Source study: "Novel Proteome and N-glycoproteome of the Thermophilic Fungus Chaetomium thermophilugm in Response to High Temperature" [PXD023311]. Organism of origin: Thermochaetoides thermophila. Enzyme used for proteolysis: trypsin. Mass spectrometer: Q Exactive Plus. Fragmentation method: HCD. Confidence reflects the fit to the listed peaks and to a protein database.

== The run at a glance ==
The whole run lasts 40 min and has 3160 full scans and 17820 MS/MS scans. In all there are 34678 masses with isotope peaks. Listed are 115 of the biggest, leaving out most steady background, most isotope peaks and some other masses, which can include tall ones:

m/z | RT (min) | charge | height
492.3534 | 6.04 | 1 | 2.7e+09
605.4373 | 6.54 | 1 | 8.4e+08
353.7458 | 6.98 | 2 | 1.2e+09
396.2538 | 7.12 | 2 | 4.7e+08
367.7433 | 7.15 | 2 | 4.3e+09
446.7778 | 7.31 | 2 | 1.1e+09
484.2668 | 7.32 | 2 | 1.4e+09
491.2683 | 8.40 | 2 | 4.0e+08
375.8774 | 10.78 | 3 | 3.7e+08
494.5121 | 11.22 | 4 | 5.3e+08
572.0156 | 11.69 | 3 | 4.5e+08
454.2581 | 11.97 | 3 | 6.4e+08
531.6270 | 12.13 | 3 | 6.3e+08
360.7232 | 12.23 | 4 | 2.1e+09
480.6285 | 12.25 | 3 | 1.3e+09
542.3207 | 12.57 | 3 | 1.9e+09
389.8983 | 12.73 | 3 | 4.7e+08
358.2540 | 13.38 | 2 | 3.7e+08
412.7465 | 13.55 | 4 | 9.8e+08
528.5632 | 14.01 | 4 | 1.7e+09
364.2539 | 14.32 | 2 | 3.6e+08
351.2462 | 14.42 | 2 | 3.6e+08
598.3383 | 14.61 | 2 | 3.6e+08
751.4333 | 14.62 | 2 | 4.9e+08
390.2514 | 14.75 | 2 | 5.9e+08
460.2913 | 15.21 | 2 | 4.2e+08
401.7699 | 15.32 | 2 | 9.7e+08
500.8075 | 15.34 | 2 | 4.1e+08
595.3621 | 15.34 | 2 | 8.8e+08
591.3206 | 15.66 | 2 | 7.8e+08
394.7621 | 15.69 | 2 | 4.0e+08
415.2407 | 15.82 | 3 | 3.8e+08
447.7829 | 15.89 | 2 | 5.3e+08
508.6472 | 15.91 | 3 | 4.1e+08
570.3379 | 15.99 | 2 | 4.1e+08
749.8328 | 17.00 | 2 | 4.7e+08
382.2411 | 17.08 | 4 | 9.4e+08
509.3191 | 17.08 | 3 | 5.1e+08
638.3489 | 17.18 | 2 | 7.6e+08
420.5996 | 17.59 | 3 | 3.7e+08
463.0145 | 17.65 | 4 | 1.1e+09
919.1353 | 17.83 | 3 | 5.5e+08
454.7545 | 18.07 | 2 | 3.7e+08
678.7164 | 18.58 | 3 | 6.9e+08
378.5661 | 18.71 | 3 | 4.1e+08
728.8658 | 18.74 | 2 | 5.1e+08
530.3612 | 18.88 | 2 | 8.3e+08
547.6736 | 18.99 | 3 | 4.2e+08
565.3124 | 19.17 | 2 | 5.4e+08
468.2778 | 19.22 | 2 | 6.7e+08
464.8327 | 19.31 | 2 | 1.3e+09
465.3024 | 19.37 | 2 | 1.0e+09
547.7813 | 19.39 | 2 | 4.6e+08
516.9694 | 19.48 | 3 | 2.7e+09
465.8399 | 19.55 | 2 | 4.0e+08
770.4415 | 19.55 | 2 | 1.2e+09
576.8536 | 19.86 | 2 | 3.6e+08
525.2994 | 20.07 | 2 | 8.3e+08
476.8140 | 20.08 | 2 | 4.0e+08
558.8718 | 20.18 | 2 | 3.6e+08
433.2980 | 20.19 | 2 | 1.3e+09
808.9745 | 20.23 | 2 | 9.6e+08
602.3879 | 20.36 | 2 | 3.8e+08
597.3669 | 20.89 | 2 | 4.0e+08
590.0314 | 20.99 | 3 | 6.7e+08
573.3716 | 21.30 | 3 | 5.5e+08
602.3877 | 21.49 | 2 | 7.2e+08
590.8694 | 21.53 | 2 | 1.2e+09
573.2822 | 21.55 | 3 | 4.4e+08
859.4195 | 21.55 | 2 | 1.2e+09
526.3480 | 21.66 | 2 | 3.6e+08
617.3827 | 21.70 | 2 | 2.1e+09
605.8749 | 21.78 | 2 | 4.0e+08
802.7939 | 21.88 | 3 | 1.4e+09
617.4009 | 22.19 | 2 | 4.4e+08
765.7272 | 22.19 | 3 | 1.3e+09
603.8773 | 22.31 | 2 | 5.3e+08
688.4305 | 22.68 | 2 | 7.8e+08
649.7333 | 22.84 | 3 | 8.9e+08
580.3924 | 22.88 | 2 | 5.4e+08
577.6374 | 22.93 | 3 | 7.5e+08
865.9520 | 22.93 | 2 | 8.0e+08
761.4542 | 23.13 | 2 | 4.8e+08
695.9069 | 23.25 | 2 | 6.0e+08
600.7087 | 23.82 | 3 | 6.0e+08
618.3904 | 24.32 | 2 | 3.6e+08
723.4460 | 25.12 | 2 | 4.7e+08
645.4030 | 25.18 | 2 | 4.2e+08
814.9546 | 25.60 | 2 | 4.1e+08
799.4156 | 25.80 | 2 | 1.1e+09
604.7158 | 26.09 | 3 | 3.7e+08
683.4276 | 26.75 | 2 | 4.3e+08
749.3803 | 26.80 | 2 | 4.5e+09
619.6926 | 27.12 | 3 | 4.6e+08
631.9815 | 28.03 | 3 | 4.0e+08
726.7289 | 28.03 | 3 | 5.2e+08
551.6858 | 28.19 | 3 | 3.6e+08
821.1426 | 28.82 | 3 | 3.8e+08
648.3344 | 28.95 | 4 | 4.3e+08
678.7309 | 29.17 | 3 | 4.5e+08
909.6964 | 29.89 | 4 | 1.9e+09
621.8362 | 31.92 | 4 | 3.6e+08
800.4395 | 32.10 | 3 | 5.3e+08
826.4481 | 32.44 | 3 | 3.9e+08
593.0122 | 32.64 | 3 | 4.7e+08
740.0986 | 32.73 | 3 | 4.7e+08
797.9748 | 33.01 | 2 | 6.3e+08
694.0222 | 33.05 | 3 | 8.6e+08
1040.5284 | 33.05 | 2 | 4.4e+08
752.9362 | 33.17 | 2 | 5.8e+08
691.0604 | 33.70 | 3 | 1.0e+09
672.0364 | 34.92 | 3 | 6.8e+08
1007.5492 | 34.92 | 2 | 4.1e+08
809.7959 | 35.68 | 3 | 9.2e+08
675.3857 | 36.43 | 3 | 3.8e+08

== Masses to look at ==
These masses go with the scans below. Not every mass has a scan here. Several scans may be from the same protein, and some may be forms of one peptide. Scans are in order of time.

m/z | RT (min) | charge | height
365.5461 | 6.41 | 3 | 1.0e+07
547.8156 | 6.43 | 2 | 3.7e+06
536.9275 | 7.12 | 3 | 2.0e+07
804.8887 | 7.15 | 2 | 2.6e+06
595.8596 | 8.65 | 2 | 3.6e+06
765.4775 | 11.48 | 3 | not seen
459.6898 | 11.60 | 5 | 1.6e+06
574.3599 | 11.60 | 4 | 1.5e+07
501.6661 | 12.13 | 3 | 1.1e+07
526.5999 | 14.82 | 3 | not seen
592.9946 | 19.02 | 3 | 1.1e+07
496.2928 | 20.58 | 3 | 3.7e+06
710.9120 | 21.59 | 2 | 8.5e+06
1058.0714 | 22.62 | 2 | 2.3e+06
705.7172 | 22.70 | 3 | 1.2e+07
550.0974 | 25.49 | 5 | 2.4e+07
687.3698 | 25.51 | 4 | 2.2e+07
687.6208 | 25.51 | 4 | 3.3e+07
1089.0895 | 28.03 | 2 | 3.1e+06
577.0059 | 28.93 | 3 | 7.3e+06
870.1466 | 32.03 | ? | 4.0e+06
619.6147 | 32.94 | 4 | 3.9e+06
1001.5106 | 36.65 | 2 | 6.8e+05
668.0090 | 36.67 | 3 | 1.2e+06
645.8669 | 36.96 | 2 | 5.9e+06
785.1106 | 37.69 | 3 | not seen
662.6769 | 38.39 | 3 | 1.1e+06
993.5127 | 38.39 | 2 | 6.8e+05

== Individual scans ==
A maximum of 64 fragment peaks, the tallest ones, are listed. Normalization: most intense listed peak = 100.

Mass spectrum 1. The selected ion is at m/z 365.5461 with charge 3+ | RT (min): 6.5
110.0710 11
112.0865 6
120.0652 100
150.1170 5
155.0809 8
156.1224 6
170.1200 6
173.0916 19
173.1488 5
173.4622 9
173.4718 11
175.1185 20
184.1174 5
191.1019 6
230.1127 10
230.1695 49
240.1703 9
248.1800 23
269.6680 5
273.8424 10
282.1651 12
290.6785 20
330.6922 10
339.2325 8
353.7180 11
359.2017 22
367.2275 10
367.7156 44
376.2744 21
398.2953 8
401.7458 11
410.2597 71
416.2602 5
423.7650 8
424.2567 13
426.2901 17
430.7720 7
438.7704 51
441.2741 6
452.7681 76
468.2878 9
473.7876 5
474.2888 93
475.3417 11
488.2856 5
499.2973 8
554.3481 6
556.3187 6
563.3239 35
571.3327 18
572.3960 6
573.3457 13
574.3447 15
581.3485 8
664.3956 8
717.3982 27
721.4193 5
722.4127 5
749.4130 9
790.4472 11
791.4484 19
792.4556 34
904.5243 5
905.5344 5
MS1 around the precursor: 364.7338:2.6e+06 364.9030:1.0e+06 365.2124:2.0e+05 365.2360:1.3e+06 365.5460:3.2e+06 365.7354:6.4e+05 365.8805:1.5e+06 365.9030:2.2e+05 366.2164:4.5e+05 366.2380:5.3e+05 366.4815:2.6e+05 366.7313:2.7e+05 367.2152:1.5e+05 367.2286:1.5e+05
Top candidate: [+229.1629]-HGRPGIGAT (prob. 98%)
Source protein: 40S ribosomal protein s15-like protein (CTHT_0009120, G0S084, Chaetomium thermophilum)
Ion assignments: y1+ 120.0652, b7++ 452.7681, tag ion 230.1695, b5++ 367.7156, b3-NH3+ 563.3239, b5-NH3+ 717.3982, b5-NH3++ 359.2017, b3++ 290.6785, y2-H2O+ 173.0916, b3-NH3++ 282.1651, imm. H 110.0710, y3-H2O+ 230.1127, b1+ 367.2275, b4-NH3++ 330.6922, a1+ 339.2325, y2+ 191.1019, imm. R-NH3 112.0865, b8++ 488.2856, b7+ isotope 905.5344, b1++ 184.1174, b7+ 904.5243

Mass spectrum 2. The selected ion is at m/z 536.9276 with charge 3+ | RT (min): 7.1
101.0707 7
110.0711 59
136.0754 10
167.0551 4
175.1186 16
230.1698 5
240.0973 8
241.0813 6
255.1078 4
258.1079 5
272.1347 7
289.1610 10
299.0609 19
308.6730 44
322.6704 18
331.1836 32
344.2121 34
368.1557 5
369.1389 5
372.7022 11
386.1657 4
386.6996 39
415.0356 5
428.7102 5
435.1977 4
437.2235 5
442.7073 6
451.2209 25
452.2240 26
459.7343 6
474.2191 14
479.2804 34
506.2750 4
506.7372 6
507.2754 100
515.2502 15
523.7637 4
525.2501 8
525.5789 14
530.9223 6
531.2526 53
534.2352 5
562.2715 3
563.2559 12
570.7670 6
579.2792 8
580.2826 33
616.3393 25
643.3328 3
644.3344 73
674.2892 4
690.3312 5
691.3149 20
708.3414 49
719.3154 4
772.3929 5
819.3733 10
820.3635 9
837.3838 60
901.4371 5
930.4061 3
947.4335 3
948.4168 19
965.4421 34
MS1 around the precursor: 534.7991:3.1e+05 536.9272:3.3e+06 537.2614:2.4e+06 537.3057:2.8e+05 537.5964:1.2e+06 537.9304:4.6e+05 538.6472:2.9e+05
Top candidate: [+229.1629]-NYHQEQQYNR (prob. 99%)
Source protein: Uncharacterized protein (CTHT_0006400, G0RYE4, Chaetomium thermophilum)
Ion assignments: b2+ 507.2754, b3+ 644.3344, y6+ 837.3838, imm. H 110.0711, parent-NH3+++ 531.2526, y5+ 708.3414, b4++ 386.6996, a2+ 479.2804, b1+ 344.2121, y7+ 965.4421, y4+ 580.2826, y3+ 452.2240, a3+ 616.3393, b5++ 451.2209, y5-NH3+ 691.3149, y7-NH3+ 948.4168, b3++ 322.6704, y1+ 175.1186, b6++ 515.2502, y7-H2O++ 474.2191, y4-NH3+ 563.2559, y2+ 289.1610, y6-H2O+ 819.3733, imm. Y 136.0754, y6-NH3+ 820.3635, int QE-H2O 240.0973, b7++ 579.2792, y2-NH3+ 272.1347, imm. Q 101.0707, b7-NH3++ 570.7670, b6-NH3++ 506.7372, b5-NH3++ 442.7073, parent-H2O+++ 530.9223, int QEQ-H2O 368.1557, int QE 258.1079, tag ion 230.1698, b4+ 772.3929, b5+ 901.4371, y3-NH3+ 435.1977, int QEQ 386.1657, y4-H2O+ 562.2715, y7-H2O+ 947.4335

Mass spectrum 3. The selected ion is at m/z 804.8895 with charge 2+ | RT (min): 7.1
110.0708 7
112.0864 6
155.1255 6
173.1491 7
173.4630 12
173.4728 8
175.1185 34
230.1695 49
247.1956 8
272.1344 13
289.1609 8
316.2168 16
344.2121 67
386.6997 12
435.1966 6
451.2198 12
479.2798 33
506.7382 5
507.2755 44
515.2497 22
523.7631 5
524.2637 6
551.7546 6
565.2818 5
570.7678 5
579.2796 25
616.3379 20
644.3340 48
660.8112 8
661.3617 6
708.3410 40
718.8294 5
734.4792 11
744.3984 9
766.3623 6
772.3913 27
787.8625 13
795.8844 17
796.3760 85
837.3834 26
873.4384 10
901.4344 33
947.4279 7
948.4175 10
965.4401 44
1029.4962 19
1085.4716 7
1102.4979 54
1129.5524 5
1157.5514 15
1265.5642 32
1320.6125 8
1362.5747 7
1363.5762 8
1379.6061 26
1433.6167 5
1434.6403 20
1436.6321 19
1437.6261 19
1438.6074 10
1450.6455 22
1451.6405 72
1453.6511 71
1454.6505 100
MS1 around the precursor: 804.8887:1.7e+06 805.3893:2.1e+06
Same neutral mass as scan 2, at another charge and at about the same time. The peaks in common include that scan's b5++, b6++, b7++, y1+, y2+, y5+, y6+ and y7+.
Top candidate: [+229.1629]-NYHQEQQYNR (prob. 99%)
Source protein: Uncharacterized protein (CTHT_0006400, G0RYE4, Chaetomium thermophilum)
Ion assignments: parent-NH3++ 796.3760, b1+ 344.2121, y8+ 1102.4979, tag ion 230.1695, b3+ 644.3340, b2+ 507.2755, y7+ 965.4401, y5+ 708.3410, y1+ 175.1185, a2+ 479.2798, b5+ 901.4344, y9+ 1265.5642, b4+ 772.3913, y6+ 837.3834, b7++ 579.2796, b6++ 515.2497, a3+ 616.3379, b6+ 1029.4962, parent-H2O++ 795.8844, a1+ 316.2168, b7+ 1157.5514, y2-NH3+ 272.1344, b5++ 451.2198, y7-NH3+ 948.4175, a5+ 873.4384, a4+ 744.3984, b8++ 660.8112, b8+ 1320.6125, y2+ 289.1609, y7-H2O+ 947.4279, y8-NH3+ 1085.4716, imm. H 110.0708, y8++ 551.7546, y3-NH3+ 435.1966, imm. R-NH3 112.0864, a7+ 1129.5524, b7-NH3++ 570.7678, b6-NH3++ 506.7382

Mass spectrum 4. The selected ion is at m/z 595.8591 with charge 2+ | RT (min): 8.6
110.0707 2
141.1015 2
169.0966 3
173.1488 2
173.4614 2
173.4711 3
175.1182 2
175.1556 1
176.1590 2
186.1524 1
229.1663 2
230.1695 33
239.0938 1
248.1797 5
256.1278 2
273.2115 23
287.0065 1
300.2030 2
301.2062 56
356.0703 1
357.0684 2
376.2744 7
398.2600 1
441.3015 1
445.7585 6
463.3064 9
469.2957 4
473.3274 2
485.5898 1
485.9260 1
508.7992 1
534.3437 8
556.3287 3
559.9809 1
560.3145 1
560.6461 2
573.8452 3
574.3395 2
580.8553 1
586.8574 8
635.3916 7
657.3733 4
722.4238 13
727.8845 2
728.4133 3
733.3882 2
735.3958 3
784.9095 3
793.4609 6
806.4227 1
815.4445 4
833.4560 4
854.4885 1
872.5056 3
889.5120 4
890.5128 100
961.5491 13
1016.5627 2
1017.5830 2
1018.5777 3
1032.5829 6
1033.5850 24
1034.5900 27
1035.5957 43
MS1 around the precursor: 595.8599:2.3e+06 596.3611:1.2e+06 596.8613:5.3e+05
Top candidate: [+229.1629]-APASTASK[+229.1629] (prob. 99%)
Source protein: Histone H2B (CTHT_0048210, G0SAY2, Chaetomium thermophilum)
Ion assignments: y7+ 890.5128, b1+ 301.2062, tag ion 230.1695, a1+ 273.2115, y5+ 722.4238, y2+ 463.3064, parent-H2O++ 586.8574, y3+ 534.3437, y4+ 635.3916, y1+ 376.2744, y6+ 793.4609, y7++ 445.7585, b7+ 815.4445, b5+ 657.3733, b3+ 469.2957, b6+ 728.4133, int PA 169.0966, b4+ 556.3287, y7-H2O+ 872.5056, int PA-CO 141.1015, int PAS 256.1278, a3+ 441.3015, b2+ 398.2600

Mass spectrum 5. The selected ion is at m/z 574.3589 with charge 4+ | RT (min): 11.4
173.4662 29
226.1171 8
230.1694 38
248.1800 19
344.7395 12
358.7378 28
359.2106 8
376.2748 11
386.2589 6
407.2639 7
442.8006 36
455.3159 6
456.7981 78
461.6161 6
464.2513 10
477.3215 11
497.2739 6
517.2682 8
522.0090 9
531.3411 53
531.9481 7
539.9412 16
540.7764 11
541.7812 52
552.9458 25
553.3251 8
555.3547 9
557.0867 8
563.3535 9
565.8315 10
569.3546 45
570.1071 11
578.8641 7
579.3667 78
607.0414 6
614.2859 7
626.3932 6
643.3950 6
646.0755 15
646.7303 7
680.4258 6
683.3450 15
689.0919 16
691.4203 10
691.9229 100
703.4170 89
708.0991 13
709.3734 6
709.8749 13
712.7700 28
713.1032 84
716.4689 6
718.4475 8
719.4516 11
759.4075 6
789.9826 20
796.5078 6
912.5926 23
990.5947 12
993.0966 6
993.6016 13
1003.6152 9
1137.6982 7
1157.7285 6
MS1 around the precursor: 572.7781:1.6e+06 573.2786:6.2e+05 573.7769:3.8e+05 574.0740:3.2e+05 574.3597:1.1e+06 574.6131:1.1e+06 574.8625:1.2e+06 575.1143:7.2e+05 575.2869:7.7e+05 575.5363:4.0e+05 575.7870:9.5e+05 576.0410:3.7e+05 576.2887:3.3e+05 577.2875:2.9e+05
Top candidate: [+229.1629]-EK[+229.1629]PVPQPK[+229.1629]PETK[+229.1629] (prob. 99%)
Source protein: Ribosome biogenesis regulatory protein homolog (HT_0057260, G0SCH6, Chaetomium thermophilum)
Ion assignments: y8++ 691.9229, y4+ 703.4170, b4++ 456.7981, y6++ 579.3667, b8+++ 531.3411, b6++ 569.3546, tag ion 230.1694, b2++ 358.7378, b4+ 912.5926, y10++ 789.9826, y11+++ 646.0755, parent-NH3++++ 570.1071, y1+ 376.2748, y2+ 477.3215, int PQ 226.1171, b1+ 359.2106, b3++ 407.2639, b6+ 1137.6982, y7++ 643.3950, y6+ 1157.7285, y8+++ 461.6161, int K[+229.1629]P 455.3159, int PQPK[+229.1629] 680.4258, b8++ 796.5078, b2+ 716.4689

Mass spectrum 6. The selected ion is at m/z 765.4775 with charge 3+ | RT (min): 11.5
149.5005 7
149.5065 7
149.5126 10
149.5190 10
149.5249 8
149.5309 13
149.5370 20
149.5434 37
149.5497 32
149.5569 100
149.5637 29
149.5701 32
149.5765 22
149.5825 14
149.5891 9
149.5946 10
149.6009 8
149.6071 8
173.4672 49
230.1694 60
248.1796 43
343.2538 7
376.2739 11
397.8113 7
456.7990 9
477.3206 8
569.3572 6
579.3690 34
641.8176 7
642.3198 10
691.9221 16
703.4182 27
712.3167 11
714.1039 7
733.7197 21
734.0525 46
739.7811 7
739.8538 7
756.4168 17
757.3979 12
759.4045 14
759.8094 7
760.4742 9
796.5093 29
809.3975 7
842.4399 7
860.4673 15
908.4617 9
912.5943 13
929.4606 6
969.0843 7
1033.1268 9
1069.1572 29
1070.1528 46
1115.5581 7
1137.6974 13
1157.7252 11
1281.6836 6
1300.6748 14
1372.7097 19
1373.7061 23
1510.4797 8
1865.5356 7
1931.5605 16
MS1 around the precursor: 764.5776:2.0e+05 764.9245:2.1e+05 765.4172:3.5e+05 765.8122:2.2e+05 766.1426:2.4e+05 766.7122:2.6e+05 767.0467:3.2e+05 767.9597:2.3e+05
The same neutral mass as scan 5, in a different charge state and at about the same time. Shared peaks include scan 5's b6++, b8++, y1+, y2+, y4+, y6+, y6++ and y8++.
Top candidate: [+229.1629]-EK[+229.1629]PVPQPK[+229.1629]PETK[+229.1629] (prob. 90%)
Source protein: Ribosome biogenesis regulatory protein homolog (HT_0057260, G0SCH6, Chaetomium thermophilum)
Ion assignments: tag ion 230.1694, y6++ 579.3690, b8++ 796.5093, y4+ 703.4182, y8++ 691.9221, b6+ 1137.6974, b4+ 912.5943, y1+ 376.2739, y6+ 1157.7252, b4++ 456.7990, y2+ 477.3206, parent-NH3+++ 759.8094, b6++ 569.3572

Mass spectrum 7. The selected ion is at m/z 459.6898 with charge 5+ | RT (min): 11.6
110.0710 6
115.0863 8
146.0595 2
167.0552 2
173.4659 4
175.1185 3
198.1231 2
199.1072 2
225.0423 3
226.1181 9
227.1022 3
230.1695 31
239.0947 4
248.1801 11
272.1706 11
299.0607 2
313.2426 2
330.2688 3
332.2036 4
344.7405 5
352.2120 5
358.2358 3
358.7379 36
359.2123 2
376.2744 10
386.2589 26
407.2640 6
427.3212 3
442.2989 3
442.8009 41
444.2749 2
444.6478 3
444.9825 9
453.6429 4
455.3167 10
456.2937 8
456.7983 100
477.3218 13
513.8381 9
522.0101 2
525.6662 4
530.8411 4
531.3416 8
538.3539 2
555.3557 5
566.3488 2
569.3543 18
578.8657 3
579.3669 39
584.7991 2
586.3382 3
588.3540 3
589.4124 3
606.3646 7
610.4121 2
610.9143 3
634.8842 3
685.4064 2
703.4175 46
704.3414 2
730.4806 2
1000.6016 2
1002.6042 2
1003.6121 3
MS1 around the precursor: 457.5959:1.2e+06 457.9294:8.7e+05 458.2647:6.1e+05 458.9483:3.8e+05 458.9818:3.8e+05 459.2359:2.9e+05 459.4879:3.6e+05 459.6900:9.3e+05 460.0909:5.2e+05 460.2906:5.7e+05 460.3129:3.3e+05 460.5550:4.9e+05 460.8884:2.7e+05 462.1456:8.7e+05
The same neutral mass as scan 6, in a different charge state and at about the same time. The peaks in common include scan 6's b4++, b6++, y1+, y2+, y4+ and y6++.
Top candidate: [+229.1629]-EK[+229.1629]PVPQPK[+229.1629]PETK[+229.1629] (prob. 99%)
Source protein: Ribosome biogenesis regulatory protein homolog (HT_0057260, G0SCH6, Chaetomium thermophilum)
Ion assignments: b4++ 456.7983, y4+ 703.4175, y6++ 579.3669, b2++ 358.7379, tag ion 230.1695, b6++ 569.3543, y2+ 477.3218, y1+ 376.2744, int K[+229.1629]P 455.3167, int PQ 226.1181, b8+++ 531.3416, y3+ 606.3646, b3++ 407.2640, y4++ 352.2120, y5++ 530.8411, y7-NH3++ 634.8842, int K[+229.1629]P-CO 427.3212, y3-H2O+ 588.3540, int PE 227.1022, int PE-CO 199.1072, y4-H2O+ 685.4064, int PQ-CO 198.1231, b1+ 359.2123

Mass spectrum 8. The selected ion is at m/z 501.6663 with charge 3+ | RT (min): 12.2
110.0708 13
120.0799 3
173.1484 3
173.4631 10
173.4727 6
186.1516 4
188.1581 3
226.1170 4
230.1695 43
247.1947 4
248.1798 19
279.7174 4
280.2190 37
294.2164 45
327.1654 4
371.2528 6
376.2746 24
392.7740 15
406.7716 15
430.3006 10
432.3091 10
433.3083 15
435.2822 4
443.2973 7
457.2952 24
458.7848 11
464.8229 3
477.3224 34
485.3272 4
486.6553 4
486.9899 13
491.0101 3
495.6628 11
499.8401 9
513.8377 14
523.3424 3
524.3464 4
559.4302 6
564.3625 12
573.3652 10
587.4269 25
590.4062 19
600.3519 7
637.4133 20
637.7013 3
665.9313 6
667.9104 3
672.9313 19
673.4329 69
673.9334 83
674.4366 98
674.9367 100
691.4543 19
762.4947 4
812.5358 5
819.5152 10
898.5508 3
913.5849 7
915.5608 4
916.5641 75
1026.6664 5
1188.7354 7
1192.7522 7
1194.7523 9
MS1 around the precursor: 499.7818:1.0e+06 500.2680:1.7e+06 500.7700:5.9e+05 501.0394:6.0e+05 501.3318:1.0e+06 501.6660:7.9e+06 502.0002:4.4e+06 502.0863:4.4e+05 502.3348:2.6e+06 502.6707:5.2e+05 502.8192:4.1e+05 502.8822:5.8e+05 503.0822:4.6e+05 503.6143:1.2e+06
Top candidate: [+229.1629]-K[+229.1629]PGATITK[+229.1629] (prob. 99%)
Source protein: Ribosomal protein/NADH dehydrogenase domain-containing protein (CTHT_0008640, G0S040, Chaetomium thermophilum)
Ion assignments: y7+ 916.5641, b1++ 294.2164, tag ion 230.1695, y2+ 477.3224, b1+ 587.4269, b5++ 457.2952, y1+ 376.2746, y3+ 590.4062, y4+ 691.4543, b4++ 406.7716, b6++ 513.8377, b7++ 564.3625, parent-H2O+++ 495.6628, y7++ 458.7848, y6+ 819.5152, b5+ 913.5849, a1+ 559.4302, b3++ 371.2528, b6+ 1026.6664, b4+ 812.5358, int PGAT 327.1654, y5+ 762.4947, int PGA 226.1170, y7-H2O+ 898.5508

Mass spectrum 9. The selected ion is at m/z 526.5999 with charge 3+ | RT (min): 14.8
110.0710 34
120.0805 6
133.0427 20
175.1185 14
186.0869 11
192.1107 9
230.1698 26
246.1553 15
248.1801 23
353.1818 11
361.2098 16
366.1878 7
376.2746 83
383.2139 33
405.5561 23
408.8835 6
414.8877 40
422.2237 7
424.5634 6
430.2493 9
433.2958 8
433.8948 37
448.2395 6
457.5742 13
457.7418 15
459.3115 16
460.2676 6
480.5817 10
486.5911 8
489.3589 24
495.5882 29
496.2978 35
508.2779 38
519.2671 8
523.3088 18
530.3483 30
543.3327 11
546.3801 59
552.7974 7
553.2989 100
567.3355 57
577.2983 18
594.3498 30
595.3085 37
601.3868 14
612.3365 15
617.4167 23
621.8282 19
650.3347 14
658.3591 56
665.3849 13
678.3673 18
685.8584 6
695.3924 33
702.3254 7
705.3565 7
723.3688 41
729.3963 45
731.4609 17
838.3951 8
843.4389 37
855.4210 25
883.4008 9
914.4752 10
Top candidate: [+229.1629]-MFSQC[+57.0215]QAIHAR (prob. 99%)
Source protein: Peptidase M1 leukotriene A4 hydrolase/aminopeptidase C-terminal domain-containing protein (CTHT_0062520, G0SE57, Chaetomium thermophilum)
Ion assignments: y5+ 567.3355, b4+ 723.3688, b2+ 508.2779, b3+ 595.3085, y4+ 496.2978, imm. H 110.0710, y3+ 383.2139, y6+ 695.3924, tag ion 230.1698, y7+ 855.4210, imm. C(cam) 133.0427, y6-NH3+ 678.3673, b3-H2O+ 577.2983, b1+ 361.2098, y2+ 246.1553, y1+ 175.1185, b5+ 883.4008, y3++ 192.1107, y7-NH3+ 838.3951, y3-NH3+ 366.1878, b4-H2O+ 705.3565, imm. F 120.0805

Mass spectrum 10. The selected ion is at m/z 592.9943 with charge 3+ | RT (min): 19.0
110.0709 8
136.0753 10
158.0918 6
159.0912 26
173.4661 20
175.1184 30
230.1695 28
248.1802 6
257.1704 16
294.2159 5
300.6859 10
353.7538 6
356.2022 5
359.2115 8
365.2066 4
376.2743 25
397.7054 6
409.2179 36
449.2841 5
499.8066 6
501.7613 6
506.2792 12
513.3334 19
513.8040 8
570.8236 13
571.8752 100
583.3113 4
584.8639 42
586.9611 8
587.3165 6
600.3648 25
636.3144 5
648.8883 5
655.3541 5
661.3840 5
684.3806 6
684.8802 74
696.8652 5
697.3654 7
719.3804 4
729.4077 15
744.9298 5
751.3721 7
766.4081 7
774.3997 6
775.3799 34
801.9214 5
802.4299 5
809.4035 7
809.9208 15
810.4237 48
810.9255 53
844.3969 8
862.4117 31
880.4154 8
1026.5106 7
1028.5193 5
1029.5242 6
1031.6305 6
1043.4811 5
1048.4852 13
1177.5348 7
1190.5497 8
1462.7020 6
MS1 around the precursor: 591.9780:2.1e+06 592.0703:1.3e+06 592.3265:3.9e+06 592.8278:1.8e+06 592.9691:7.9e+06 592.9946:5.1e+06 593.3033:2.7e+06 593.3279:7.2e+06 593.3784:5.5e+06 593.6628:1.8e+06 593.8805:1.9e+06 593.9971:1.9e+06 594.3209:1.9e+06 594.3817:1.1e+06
Top candidate: [+229.1629]-K[+229.1629]FYENIDYAR (prob. 99%)
Source protein: Histone deacetylase-like protein (CTHT_0004190, G0RZU2, Chaetomium thermophilum)
Ion assignments: b7++ 684.8802, y3+ 409.2179, y7-H2O+ 862.4117, y1+ 175.1184, tag ion 230.1695, b5++ 570.8236, imm. Y 136.0753, y9+ 1190.5497, b4++ 513.8040, y7+ 880.4154, b8++ 766.4081, y6+ 751.3721, parent-NH3+++ 587.3165, y1-NH3+ 158.0918, b9++ isotope 802.4299, y8+ 1043.4811, b1++ 294.2159, b9++ 801.9214, b3++ 449.2841

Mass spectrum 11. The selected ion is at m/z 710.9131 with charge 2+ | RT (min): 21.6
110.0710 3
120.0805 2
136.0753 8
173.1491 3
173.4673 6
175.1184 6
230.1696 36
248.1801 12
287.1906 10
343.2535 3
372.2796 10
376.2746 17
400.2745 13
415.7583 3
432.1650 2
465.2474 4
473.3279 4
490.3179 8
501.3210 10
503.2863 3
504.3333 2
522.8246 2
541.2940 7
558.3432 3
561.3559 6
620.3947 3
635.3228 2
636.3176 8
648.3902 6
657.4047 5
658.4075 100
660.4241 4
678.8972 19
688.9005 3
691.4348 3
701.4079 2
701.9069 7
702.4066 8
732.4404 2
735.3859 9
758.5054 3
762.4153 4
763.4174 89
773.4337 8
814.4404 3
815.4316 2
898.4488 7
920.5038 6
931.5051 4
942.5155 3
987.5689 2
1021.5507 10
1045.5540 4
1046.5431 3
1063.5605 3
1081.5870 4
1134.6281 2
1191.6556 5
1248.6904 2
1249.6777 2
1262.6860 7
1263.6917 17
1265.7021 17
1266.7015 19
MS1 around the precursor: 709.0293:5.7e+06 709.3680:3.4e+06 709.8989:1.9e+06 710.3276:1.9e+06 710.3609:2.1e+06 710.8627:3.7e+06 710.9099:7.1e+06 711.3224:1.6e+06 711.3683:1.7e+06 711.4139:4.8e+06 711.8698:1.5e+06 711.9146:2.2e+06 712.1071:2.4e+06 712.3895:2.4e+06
Top candidate: [+229.1629]-GITFDPANK[+229.1629] (prob. 99%)
Source protein: Protein HIR (CTHT_0040880, G0SA37, Chaetomium thermophilum)
Ion assignments: y4+ 658.4075, b5+ 763.4174, tag ion 230.1696, y1+ 376.2746, b2+ 400.2745, y7+ 1021.5507, b3+ 501.3210, a2+ 372.2796, b1+ 287.1906, y5+ 773.4337, y2+ 490.3179, parent-H2O++ isotope 702.4066, parent-H2O++ 701.9069, b4+ 648.3902, y3+ 561.3559, y6+ 920.5038, a3+ 473.3279, b8+ 1045.5540, b7+ 931.5051, a4+ 620.3947, y8+ 1134.6281, imm. F 120.0805

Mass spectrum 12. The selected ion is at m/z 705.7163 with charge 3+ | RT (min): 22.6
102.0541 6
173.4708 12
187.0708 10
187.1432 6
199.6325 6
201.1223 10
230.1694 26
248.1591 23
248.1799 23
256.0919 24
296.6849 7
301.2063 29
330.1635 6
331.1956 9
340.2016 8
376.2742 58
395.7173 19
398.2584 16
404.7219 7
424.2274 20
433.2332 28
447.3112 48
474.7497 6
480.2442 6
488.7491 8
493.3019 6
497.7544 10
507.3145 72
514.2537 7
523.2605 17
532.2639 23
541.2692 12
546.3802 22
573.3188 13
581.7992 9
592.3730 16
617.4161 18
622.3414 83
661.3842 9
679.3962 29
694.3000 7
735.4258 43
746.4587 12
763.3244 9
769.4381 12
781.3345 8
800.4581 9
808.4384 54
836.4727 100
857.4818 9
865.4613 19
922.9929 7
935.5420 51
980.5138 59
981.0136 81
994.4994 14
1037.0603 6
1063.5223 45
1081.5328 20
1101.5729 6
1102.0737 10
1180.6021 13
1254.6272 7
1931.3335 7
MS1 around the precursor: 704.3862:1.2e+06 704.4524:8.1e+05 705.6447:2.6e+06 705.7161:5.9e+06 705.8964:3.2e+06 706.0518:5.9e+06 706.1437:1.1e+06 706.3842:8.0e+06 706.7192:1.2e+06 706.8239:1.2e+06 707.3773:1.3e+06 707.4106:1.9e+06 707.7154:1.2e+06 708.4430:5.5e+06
Top candidate: [+229.1629]-APPPSEGESVVTIDMK[+229.1629] (prob. 99%)
Source protein: Ribosomal protein/NADH dehydrogenase domain-containing protein (CTHT_0008640, G0S040, Chaetomium thermophilum)
Ion assignments: y5+ 836.4727, y3+ 622.3414, y2+ 507.3145, y1+ 376.2742, b6+ 808.4384, y6+ 935.5420, b9-H2O+ 1063.5223, y4+ 735.4258, b5+ 679.3962, b1+ 301.2063, tag ion 230.1694, b9+ 1081.5328, b7+ 865.4613, b2+ 398.2584, b8+ 994.4994, b10+ 1180.6021, int EG 187.0708, int VT 201.1223, b5-H2O+ 661.3842, imm. E 102.0541, int TID 330.1635

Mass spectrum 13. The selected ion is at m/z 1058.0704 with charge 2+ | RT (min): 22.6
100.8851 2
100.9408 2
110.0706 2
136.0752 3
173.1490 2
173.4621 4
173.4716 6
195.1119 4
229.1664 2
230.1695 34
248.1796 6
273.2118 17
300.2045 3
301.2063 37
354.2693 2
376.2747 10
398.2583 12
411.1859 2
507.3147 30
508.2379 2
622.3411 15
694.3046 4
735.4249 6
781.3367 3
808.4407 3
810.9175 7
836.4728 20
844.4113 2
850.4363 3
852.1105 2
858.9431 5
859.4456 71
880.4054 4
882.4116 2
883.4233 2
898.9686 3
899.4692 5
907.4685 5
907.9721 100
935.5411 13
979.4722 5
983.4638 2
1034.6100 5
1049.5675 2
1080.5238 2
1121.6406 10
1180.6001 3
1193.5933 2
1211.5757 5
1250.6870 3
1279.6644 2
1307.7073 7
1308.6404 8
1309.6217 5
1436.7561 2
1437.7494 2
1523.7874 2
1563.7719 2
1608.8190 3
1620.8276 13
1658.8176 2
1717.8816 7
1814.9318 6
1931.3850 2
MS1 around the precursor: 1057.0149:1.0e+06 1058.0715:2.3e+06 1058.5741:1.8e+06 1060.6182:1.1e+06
The same neutral mass as scan 12, at another charge and at about the same time. Recurring here: scan 12's b6+, b10+, y1+, y2+, y3+, y4+, y5+ and y6+.
Top candidate: [+229.1629]-APPPSEGESVVTIDMK[+229.1629] (prob. 99%)
Source protein: Ribosomal protein/NADH dehydrogenase domain-containing protein (CTHT_0008640, G0S040, Chaetomium thermophilum)
Ion assignments: y15++ 907.9721, y14++ 859.4456, b1+ 301.2063, tag ion 230.1695, y2+ 507.3147, y5+ 836.4728, a1+ 273.2118, y3+ 622.3411, y6+ 935.5411, y13+ 1620.8276, b2+ 398.2583, y8+ 1121.6406, y1+ 376.2747, y13++ 810.9175, y10+ 1307.7073, y14+ 1717.8816, y15+ 1814.9318, y4+ 735.4249, y7+ 1034.6100, y15-H2O++ isotope 899.4692, int PP 195.1119, b14+ 1608.8190, y9+ 1250.6870, y14-H2O++ 850.4363, y15-H2O++ 898.9686, b6+ 808.4407, b10+ 1180.6001, b11+ 1279.6644, parent-NH3++ 1049.5675, y11+ isotope 1437.7494, y11+ 1436.7561, int PPSE 411.1859, int PPPSE 508.2379, y12+ 1523.7874

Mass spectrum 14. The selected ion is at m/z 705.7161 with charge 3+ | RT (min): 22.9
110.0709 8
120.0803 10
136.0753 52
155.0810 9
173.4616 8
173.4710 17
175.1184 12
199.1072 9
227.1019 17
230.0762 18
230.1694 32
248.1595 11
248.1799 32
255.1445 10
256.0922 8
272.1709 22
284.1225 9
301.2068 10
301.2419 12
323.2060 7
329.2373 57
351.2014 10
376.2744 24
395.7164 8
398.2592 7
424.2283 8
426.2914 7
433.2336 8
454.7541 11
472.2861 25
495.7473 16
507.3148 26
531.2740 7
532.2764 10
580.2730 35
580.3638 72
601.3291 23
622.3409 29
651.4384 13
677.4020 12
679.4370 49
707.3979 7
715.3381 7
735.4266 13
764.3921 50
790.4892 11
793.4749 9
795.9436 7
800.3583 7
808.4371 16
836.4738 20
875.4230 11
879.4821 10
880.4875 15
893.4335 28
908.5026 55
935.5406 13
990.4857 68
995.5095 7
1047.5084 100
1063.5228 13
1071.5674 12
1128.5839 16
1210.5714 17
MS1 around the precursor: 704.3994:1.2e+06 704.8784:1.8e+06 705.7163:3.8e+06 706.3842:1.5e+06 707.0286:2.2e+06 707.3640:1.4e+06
Same neutral mass as scan 13, at another charge and at about the same time. Shared peaks include scan 13's b2+, b6+, y1+, y2+, y3+, y4+, y5+ and y6+.
Top candidate: [+229.1629]-APPPSEGESVVTIDMK[+229.1629] (prob. 90%)
Source protein: Ribosomal protein/NADH dehydrogenase domain-containing protein (CTHT_0008640, G0S040, Chaetomium thermophilum)
Ion assignments: tag ion 230.1694, y3+ 622.3409, y2+ 507.3148, y1+ 376.2744, y5+ 836.4738, b6+ 808.4371, y4+ 735.4266, y6+ 935.5406, b9-H2O+ 1063.5228, b1+ 301.2068, b2+ 398.2592
Probable co-eluting peptide: [+229.1629]-VPPGVNDYGPEYESLPR, 3+, precursor 706.69. Ions: y1+ 175.1184, y2+ 272.1709, b2+ 426.2914, y4+ 472.2861, b4+ 580.3638, y5+ 601.3291, b5+ 679.4370, y6+ 764.3921, b6+ 793.4749, y7+ 893.4335, b7+ 908.5026, y8+ 990.4857, y9+ 1047.5084, b8+ 1071.5674, b9+ 1128.5839, y10+ 1210.5714

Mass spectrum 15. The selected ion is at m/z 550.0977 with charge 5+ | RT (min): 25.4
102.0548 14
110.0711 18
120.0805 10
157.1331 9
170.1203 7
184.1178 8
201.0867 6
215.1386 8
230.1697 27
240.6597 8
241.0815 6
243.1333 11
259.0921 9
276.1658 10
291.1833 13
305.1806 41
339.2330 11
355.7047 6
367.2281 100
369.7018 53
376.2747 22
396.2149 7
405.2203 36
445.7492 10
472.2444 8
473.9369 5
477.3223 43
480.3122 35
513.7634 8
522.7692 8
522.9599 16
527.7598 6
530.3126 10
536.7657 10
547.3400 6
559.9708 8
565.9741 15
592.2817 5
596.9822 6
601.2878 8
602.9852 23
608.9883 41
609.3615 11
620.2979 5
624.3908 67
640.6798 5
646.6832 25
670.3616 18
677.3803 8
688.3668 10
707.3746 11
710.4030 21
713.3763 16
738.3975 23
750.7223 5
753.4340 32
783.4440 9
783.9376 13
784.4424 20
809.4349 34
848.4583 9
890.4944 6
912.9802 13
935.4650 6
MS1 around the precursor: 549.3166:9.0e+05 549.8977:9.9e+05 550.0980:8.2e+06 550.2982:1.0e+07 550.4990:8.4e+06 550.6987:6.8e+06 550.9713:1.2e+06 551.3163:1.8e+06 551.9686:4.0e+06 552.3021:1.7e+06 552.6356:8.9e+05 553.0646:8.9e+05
Top candidate: [+229.1629]-HLEEAIEEFGK[+229.1629]DHEFTK[+229.1629] (prob. 99%)
Source protein: Peptidase M1 leukotriene A4 hydrolase/aminopeptidase C-terminal domain-containing protein (CTHT_0062520, G0SE57, Chaetomium thermophilum)
Ion assignments: b1+ 367.2281, y3+ 624.3908, b4++ 369.7018, y2+ 477.3223, y11+++ 608.9883, b3++ 305.1806, b5++ 405.2203, b2+ 480.3122, b5+ 809.4349, y4+ 753.4340, tag ion 230.1697, y12+++ 646.6832, b4+ 738.3975, y1+ 376.2747, y8++ 710.4030, y9++ isotope 784.4424, imm. H 110.0711, y13+++ 670.3616, y14+++ 713.3763, y9+++ 522.9599, y10+++ 565.9741, imm. E 102.0548, y9++ 783.9376, y11++ 912.9802, int LE 243.1333, a1+ 339.2330, imm. F 120.0805, y5++ 445.7492, int GK[+229.1629]D 530.3126, int EE 259.0921, y10++ 848.4583, b1++ 184.1178, b2++ 240.6597, int FGK[+229.1629]D 677.3803, int LE-CO 215.1386, b5-H2O++ 396.2149, y5+ 890.4944, int EA 201.0867, int EE-H2O 241.0815, y8+++ 473.9369

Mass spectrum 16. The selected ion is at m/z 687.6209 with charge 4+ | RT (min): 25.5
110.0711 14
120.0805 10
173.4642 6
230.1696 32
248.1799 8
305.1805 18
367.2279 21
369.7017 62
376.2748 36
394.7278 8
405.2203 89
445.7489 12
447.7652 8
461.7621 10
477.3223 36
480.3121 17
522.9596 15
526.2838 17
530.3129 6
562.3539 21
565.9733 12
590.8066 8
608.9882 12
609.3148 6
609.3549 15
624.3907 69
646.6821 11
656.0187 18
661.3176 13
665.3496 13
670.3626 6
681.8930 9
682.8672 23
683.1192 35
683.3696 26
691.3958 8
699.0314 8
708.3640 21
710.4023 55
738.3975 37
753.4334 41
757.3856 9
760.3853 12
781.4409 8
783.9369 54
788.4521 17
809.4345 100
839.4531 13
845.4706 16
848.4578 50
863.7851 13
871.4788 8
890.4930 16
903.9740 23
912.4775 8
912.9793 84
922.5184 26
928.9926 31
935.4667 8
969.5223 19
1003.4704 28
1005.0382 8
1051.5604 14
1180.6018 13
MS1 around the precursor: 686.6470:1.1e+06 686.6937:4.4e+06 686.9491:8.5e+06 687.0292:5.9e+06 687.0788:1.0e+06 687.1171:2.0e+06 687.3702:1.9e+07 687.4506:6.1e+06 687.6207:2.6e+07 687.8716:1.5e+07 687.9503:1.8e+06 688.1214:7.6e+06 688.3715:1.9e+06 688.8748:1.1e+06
Top candidate: [+229.1629]-HLEEAIEEFGK[+229.1629]DHEFTK[+229.1629] at M+1 (prob. 99%)
Source protein: Peptidase M1 leukotriene A4 hydrolase/aminopeptidase C-terminal domain-containing protein (CTHT_0062520, G0SE57, Chaetomium thermophilum)
Ion assignments: b5+ 809.4345, b5++ 405.2203, y11++ 912.9793, y3+ 624.3907, b4++ 369.7017, y8++ 710.4023, y9++ 783.9369, y10++ 848.4578, y4+ 753.4334, b4+ 738.3975, y1+ 376.2748, y2+ 477.3223, parent-NH3++++ 683.1192, tag ion 230.1696, b12++ 928.9926, b6+ 922.5184, parent-NH3++++ isotope 683.3696, parent-H2O++++ 682.8672, y11-H2O++ 903.9740, b1+ 367.2279, b14+++ 708.3640, int FGK[+229.1629] 562.3539, y12++ 969.5223, b3++ 305.1805, b7++ 526.2838, b2+ 480.3121, y5+ 890.4930, y9+++ 522.9596, b3+ 609.3549, imm. H 110.0711, b7+ 1051.5604, y10-H2O++ 839.4531, b13+++ 665.3496, b8+ 1180.6018, y11+++ 608.9882, y5++ 445.7489, y10+++ 565.9733, y12+++ 646.6821, b6++ 461.7621, imm. F 120.0805, b15+++ 757.3856, y7++ 681.8930, a5+ 781.4409, int EFGK[+229.1629] 691.3958, b11++ 871.4788, y13++ 1005.0382, b8++ 590.8066, int GK[+229.1629]D 530.3129, y13+++ 670.3626

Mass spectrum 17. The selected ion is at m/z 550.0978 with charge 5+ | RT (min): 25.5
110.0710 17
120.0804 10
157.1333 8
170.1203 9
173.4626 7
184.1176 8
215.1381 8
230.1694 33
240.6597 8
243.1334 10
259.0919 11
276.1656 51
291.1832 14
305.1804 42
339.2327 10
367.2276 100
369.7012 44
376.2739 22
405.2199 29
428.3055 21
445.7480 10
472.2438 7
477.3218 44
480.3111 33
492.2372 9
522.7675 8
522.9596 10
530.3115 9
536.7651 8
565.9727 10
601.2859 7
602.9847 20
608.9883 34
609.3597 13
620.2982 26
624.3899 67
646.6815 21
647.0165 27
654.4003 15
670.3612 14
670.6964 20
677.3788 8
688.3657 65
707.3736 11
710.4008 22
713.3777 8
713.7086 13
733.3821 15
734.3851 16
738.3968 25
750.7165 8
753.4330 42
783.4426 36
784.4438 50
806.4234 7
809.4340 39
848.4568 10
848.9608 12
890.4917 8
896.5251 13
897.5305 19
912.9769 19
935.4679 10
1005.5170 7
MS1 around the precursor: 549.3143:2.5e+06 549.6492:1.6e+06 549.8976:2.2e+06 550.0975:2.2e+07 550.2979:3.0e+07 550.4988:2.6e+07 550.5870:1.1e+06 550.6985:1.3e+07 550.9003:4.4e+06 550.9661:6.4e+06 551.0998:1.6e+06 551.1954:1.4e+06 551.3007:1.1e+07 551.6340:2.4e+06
The same precursor as scan 15 and at about the same time. The peaks in common include scan 15's y9+++, y10++, y10+++, y11++, y11+++, y12+++, y13+++ and y14+++.
Top candidate: [+229.1629]-HLEEAIEEFGK[+229.1629]DHEFTK[+229.1629] (prob. 99%)
Source protein: Peptidase M1 leukotriene A4 hydrolase/aminopeptidase C-terminal domain-containing protein (CTHT_0062520, G0SE57, Chaetomium thermophilum)
Ion assignments: b1+ 367.2276, y3+ 624.3899, y2+ 477.3218, b4++ 369.7012, y4+ 753.4330, b3++ 305.1804, b5+ 809.4340, y11+++ 608.9883, b2+ 480.3111, tag ion 230.1694, b5++ 405.2199, y12+++ isotope 647.0165, b4+ 738.3968, y8++ 710.4008, y1+ 376.2739, y12+++ 646.6815, y13+++ isotope 670.6964, y11++ 912.9769, imm. H 110.0710, y13+++ 670.3612, b3+ 609.3597, y14+++ isotope 713.7086, y10++ isotope 848.9608, int EE 259.0919, y10+++ 565.9727, y10++ 848.4568, imm. F 120.0804, a1+ 339.2327, y9+++ 522.9596, int LE 243.1334, y5++ 445.7480, int GK[+229.1629]D 530.3115, y14+++ 713.3777, b2++ 240.6597, b1++ 184.1176, int FGK[+229.1629]D 677.3788, y5+ 890.4917, int LE-CO 215.1381, y6+ 1005.5170

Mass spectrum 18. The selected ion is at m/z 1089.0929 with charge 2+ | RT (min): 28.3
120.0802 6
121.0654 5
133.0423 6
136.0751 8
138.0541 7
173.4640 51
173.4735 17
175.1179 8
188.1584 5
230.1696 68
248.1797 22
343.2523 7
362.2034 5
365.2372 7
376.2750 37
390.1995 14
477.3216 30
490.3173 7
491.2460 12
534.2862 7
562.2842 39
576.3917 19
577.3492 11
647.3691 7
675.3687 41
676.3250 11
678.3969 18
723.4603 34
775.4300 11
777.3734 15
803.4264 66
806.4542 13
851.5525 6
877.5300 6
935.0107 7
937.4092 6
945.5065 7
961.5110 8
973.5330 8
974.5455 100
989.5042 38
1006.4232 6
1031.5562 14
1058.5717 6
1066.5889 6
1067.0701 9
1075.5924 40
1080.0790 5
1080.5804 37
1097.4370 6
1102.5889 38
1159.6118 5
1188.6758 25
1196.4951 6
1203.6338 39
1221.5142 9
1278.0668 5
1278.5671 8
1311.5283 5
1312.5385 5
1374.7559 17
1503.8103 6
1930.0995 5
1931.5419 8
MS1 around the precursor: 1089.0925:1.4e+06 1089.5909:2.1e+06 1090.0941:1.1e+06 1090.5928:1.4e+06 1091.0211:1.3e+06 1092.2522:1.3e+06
Top candidate: [+229.1629]-C[+57.0215]TALQWLTPAQTSNK[+229.1629] (prob. 99%)
Source protein: Peptidase M1 leukotriene A4 hydrolase/aminopeptidase C-terminal domain-containing protein (CTHT_0062520, G0SE57, Chaetomium thermophilum)
Ion assignments: y7+ 974.5455, tag ion 230.1696, b5+ 803.4264, b4+ 675.3687, y8+ 1075.5924, b8+ 1203.6338, b3+ 562.2842, b7+ 1102.5889, b6+ 989.5042, y1+ 376.2750, parent-NH3++ 1080.5804, y9+ 1188.6758, y4+ 678.3969, y10+ 1374.7559, b1+ 390.1995, y5+ 806.4542, b2+ 491.2460, y3+ 577.3492, a5+ 775.4300, a6+ 961.5110, y2+ 490.3173, a3+ 534.2862, a4+ 647.3691, imm. C(cam) 133.0423, y8-NH3+ 1058.5717, parent-H2O++ 1080.0790, a1+ 362.2034

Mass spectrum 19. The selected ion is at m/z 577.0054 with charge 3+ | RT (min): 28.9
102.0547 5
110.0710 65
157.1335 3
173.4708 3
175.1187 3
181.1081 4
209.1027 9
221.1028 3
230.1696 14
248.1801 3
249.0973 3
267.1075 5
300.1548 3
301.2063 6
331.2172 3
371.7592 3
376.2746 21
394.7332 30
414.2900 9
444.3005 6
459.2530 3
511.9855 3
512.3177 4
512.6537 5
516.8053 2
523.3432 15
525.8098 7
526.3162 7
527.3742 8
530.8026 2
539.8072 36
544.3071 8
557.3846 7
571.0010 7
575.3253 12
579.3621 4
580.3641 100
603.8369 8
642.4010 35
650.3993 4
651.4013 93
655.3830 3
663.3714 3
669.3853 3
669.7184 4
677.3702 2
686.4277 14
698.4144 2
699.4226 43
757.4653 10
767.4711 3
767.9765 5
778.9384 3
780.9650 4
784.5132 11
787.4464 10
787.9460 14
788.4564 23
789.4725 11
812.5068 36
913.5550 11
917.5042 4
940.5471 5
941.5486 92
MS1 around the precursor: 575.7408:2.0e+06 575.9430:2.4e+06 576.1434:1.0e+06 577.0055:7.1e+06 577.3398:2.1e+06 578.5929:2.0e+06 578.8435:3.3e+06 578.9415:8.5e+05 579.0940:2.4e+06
Top candidate: [+229.1629]-AILDGLEHAGFK[+229.1629] (prob. 99%)
Source protein: Monooxygenase-like protein (CTHT_0019490, G0S333, Chaetomium thermophilum)
Ion assignments: y3+ 580.3641, y4+ 651.4013, b7+ 941.5486, imm. H 110.0710, b5+ 699.4226, b8++ 539.8072, b6+ 812.5068, b4+ 642.4010, y5++ 394.7332, y5+ 788.4564, y1+ 376.2746, y2+ 523.3432, tag ion 230.1696, b9++ 575.3253, a7+ 913.5550, a6+ 784.5132, int HA 209.1027, b2+ 414.2900, y8++ 544.3071, b3+ 527.3742, b10++ 603.8369, parent-H2O+++ 571.0010, b1+ 301.2063, int EH 267.1075, imm. E 102.0547, y6+ 917.5042, int HA-CO 181.1081, int EH-H2O 249.0973, y6++ 459.2530, int GLE 300.1548, b11++ 677.3702, b8-H2O++ 530.8026

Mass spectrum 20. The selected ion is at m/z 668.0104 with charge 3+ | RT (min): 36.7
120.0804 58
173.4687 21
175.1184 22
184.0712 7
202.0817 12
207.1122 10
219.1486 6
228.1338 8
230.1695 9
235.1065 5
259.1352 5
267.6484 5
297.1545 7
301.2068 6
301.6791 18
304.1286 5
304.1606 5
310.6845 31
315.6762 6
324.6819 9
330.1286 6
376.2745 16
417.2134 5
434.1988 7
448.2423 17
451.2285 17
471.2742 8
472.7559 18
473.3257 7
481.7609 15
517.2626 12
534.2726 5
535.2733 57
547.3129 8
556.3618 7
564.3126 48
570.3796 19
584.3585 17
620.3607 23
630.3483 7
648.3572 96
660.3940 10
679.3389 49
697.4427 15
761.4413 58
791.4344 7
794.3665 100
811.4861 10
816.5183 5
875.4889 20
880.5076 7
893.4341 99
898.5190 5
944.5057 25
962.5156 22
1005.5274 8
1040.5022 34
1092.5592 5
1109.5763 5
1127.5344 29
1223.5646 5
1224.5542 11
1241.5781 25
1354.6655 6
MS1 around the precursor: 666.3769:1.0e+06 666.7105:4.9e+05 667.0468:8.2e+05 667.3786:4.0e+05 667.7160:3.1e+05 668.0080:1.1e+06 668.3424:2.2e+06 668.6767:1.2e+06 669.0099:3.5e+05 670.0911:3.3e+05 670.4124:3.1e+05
Top candidate: [+229.1629]-AM[+15.9949]SILNSFVN[+0.9840]DIFER (prob. 99%)
Source protein: Histone H2B (CTHT_0048210, G0SAY2, Chaetomium thermophilum)
Ion assignments: y6+ 794.3665, y7+ 893.4341, b4+ 648.3572, imm. F 120.0804, b5+ 761.4413, b3+ 535.2733, y5+ 679.3389, y4+ 564.3126, y8+ 1040.5022, y9+ 1127.5344, y10+ 1241.5781, b7-H2O+ 944.5057, a4+ 620.3607, y1+ 175.1184, b7+ 962.5156, b6+ 875.4889, b2+ 448.2423, b4-CH4SO+ 584.3585, y3+ 451.2285, b5-CH4SO+ 697.4427, b3-H2O+ 517.2626, int NS 202.0817, y10-NH3+ 1224.5542, int SF-CO 207.1122, b6-CH4SO+ 811.4861, tag ion 230.1695, b3-CH4SO+ 471.2742, int LN 228.1338, y3-NH3+ 434.1988, b4-H2O+ 630.3483, int NS-H2O 184.0712, b1+ 301.2068, int VN[+0.9840]D 330.1286, y11+ 1354.6655, b8-NH3+ 1092.5592, int SF 235.1065, b7-CH4SO+ 898.5190, b8+ 1109.5763, y2+ 304.1606, y10-H2O+ 1223.5646

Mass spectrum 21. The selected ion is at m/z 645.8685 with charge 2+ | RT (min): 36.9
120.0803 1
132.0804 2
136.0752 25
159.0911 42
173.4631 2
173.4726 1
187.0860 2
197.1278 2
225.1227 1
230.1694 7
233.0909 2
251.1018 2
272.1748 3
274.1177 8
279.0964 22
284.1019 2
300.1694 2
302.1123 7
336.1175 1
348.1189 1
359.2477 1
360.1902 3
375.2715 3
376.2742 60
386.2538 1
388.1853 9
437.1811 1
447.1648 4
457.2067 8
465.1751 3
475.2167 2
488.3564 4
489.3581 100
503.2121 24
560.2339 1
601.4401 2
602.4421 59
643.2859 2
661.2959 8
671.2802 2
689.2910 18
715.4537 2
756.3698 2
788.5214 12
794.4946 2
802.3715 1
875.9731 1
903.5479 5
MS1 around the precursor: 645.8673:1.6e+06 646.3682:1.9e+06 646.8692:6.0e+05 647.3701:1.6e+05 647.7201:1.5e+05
Top candidate: unidentified

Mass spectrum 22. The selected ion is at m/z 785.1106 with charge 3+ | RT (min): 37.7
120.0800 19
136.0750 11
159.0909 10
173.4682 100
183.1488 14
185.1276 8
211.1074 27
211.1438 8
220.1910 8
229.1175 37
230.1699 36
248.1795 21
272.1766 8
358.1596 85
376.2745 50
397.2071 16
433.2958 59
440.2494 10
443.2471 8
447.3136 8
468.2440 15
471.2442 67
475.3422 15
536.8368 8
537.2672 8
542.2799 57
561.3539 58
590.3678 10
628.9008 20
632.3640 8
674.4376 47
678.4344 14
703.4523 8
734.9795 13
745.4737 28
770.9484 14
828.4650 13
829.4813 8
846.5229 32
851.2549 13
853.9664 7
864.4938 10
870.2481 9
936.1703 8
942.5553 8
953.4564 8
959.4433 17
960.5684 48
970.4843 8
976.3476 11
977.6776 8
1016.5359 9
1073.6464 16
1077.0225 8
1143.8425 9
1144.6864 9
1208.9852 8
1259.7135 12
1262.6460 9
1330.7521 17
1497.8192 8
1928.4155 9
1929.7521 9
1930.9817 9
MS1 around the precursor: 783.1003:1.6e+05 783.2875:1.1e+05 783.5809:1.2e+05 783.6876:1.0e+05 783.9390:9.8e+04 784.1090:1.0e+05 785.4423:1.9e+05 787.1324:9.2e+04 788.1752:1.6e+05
Top candidate: [+42.0106]-SVEIALGTPLADALNTAIQGK[+229.1629] (prob. 99%)
Source protein: Nab2-like CCCH zinc finger domain-containing protein (CTHT_0057680, G0SCL7, Chaetomium thermophilum)
Ion assignments: b3+ 358.1596, b4+ 471.2442, y2+ 433.2958, y3+ 561.3539, b5+ 542.2799, y1+ 376.2745, y7+ 960.5684, y4+ 674.4376, b2+ 229.1175, tag ion 230.1699, y6+ 846.5229, y5+ 745.4737, b2-H2O+ 211.1074, y11+ 1330.7521, int PLAD 397.2071, y8+ 1073.6464, int PLADA 468.2440, y13++ 770.9484, int PL-CO 183.1488, y10+ 1259.7135, y9+ 1144.6864, int IA 185.1276, int PL 211.1438, y7-H2O+ 942.5553, a4+ 443.2471

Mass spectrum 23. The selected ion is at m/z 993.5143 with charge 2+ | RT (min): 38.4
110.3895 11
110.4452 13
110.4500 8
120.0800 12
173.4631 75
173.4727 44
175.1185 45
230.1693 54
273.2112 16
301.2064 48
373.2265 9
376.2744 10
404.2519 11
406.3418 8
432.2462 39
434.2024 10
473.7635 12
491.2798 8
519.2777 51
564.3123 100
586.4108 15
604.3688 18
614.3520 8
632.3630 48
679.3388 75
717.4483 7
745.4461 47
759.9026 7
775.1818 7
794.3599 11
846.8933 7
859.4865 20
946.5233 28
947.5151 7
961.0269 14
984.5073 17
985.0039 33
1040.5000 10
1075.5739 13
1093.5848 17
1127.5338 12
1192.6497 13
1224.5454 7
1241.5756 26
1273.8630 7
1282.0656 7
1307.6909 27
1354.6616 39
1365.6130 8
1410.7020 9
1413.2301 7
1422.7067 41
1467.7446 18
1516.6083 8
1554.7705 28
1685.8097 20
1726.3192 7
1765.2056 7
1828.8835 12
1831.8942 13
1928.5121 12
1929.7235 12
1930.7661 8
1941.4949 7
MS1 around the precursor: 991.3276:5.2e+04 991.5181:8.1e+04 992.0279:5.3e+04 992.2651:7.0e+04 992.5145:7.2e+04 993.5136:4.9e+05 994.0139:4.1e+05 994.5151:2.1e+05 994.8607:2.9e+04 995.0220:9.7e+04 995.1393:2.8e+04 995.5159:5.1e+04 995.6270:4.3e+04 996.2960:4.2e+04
Relative to scan 20, the neutral mass is about 16.00 Da lighter. The peaks in common include scan 20's y1+, y4+, y5+, y6+, y8+, y9+, y10+ and y11+. Moved by the same mass: scan 20's b2+ to 432.2462, b3+ to 519.2777, b4+ to 632.3630, b5+ to 745.4461, b6+ to 859.4865.
Top candidate: [+229.1629]-AMSILNSFVN[+0.9840]DIFER (prob. 99%)
Source protein: Histone H2B (CTHT_0048210, G0SAY2, Chaetomium thermophilum)
Ion assignments: y4+ 564.3123, y5+ 679.3388, tag ion 230.1693, b3+ 519.2777, b4+ 632.3630, b1+ 301.2064, b5+ 745.4461, y1+ 175.1185, b11+ 1422.7067, b2+ 432.2462, y11+ 1354.6616, parent-NH3++ 985.0039, b7+ 946.5233, y13+ 1554.7705, b10+ 1307.6909, y10+ 1241.5756, y14+ 1685.8097, b6+ 859.4865, y12+ 1467.7446, a4+ 604.3688, parent-H2O++ 984.5073, b8+ 1093.5848, a1+ 273.2112, b9+ 1192.6497, b8-H2O+ 1075.5739, y9+ 1127.5338, imm. F 120.0800, y6+ 794.3599, a2+ 404.2519, y3-NH3+ 434.2024, y8+ 1040.5000, b4-H2O+ 614.3520, a3+ 491.2798, y10-NH3+ 1224.5454, a5+ 717.4483

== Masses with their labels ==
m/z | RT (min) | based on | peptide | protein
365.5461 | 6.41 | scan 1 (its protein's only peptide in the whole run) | [+229.1629]-HGRPGIGAT | 40S ribosomal protein s15-like protein (G0S084) (rests on one peptide)
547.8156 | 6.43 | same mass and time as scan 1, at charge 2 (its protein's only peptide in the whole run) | [+229.1629]-HGRPGIGAT | 40S ribosomal protein s15-like protein (G0S084) (rests on one peptide)
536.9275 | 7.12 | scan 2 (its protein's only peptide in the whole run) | [+229.1629]-NYHQEQQYNR | Uncharacterized protein (G0RYE4) (rests on one peptide)
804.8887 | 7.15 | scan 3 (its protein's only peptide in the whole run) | [+229.1629]-NYHQEQQYNR | Uncharacterized protein (G0RYE4) (rests on one peptide)
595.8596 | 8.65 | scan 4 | [+229.1629]-APASTASK[+229.1629] | Histone H2B (G0SAY2)
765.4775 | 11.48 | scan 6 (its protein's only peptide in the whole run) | [+229.1629]-EK[+229.1629]PVPQPK[+229.1629]PETK[+229.1629] | HT_0057260 (rests on one peptide)
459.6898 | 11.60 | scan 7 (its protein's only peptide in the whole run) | [+229.1629]-EK[+229.1629]PVPQPK[+229.1629]PETK[+229.1629] | HT_0057260 (rests on one peptide)
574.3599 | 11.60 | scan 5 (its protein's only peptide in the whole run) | [+229.1629]-EK[+229.1629]PVPQPK[+229.1629]PETK[+229.1629] | HT_0057260 (rests on one peptide)
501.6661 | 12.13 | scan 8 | [+229.1629]-K[+229.1629]PGATITK[+229.1629] | Ribosomal protein/NADH dehydrogenase domain-containing protein (G0S040)
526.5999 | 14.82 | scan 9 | [+229.1629]-MFSQC[+57.0215]QAIHAR | Peptidase M1 leukotriene A4 hydrolase/aminopeptidase C-terminal domain-containing protein (G0SE57)
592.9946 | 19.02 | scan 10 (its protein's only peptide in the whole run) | [+229.1629]-K[+229.1629]FYENIDYAR | Histone deacetylase-like protein (G0RZU2) (rests on one peptide)
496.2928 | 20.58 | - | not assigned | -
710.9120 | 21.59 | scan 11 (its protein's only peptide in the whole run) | [+229.1629]-GITFDPANK[+229.1629] | Protein HIR (G0SA37) (rests on one peptide)
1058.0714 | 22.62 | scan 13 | [+229.1629]-APPPSEGESVVTIDMK[+229.1629] | Ribosomal protein/NADH dehydrogenase domain-containing protein (G0S040)
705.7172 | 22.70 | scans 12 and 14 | [+229.1629]-APPPSEGESVVTIDMK[+229.1629] | Ribosomal protein/NADH dehydrogenase domain-containing protein (G0S040)
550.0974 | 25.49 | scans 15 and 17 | [+229.1629]-HLEEAIEEFGK[+229.1629]DHEFTK[+229.1629] | Peptidase M1 leukotriene A4 hydrolase/aminopeptidase C-terminal domain-containing protein (G0SE57)
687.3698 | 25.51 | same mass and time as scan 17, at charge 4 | [+229.1629]-HLEEAIEEFGK[+229.1629]DHEFTK[+229.1629] | Peptidase M1 leukotriene A4 hydrolase/aminopeptidase C-terminal domain-containing protein (G0SE57)
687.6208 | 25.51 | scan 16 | [+229.1629]-HLEEAIEEFGK[+229.1629]DHEFTK[+229.1629] at M+1 | Peptidase M1 leukotriene A4 hydrolase/aminopeptidase C-terminal domain-containing protein (G0SE57)
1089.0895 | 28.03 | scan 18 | [+229.1629]-C[+57.0215]TALQWLTPAQTSNK[+229.1629] | Peptidase M1 leukotriene A4 hydrolase/aminopeptidase C-terminal domain-containing protein (G0SE57)
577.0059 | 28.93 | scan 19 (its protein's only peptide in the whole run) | [+229.1629]-AILDGLEHAGFK[+229.1629] | Monooxygenase-like protein (G0S333) (rests on one peptide)
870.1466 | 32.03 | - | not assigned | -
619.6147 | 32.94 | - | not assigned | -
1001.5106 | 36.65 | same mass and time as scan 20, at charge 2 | [+229.1629]-AM[+15.9949]SILNSFVN[+0.9840]DIFER | Histone H2B (G0SAY2)
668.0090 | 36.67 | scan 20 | [+229.1629]-AM[+15.9949]SILNSFVN[+0.9840]DIFER | Histone H2B (G0SAY2)
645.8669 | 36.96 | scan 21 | not assigned | -
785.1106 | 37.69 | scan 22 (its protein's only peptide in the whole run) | [+42.0106]-SVEIALGTPLADALNTAIQGK[+229.1629] | Nab2-like CCCH zinc finger domain-containing protein (G0SCL7) (rests on one peptide)
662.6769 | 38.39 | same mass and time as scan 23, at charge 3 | [+229.1629]-AMSILNSFVN[+0.9840]DIFER | Histone H2B (G0SAY2)
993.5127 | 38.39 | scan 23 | [+229.1629]-AMSILNSFVN[+0.9840]DIFER | Histone H2B (G0SAY2)

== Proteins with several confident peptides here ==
- Scans 4, 20 and 23: 2 peptides of Histone H2B (CTHT_0048210, G0SAY2, Chaetomium thermophilum). These scans cover residues 15-22 and 72-86 of its 140 residues.
- Scans 8, 12, 13 and 14: 2 peptides of Ribosomal protein/NADH dehydrogenase domain-containing protein (CTHT_0008640, G0S040, Chaetomium thermophilum). These scans cover residues 88-95 and 110-125 of its 202 residues.
- Scans 9, 15, 16, 17 and 18: 3 peptides of Peptidase M1 leukotriene A4 hydrolase/aminopeptidase C-terminal domain-containing protein (CTHT_0062520, G0SE57, Chaetomium thermophilum). These scans cover residues 113-127, 132-142 and 348-364 of its 612 residues.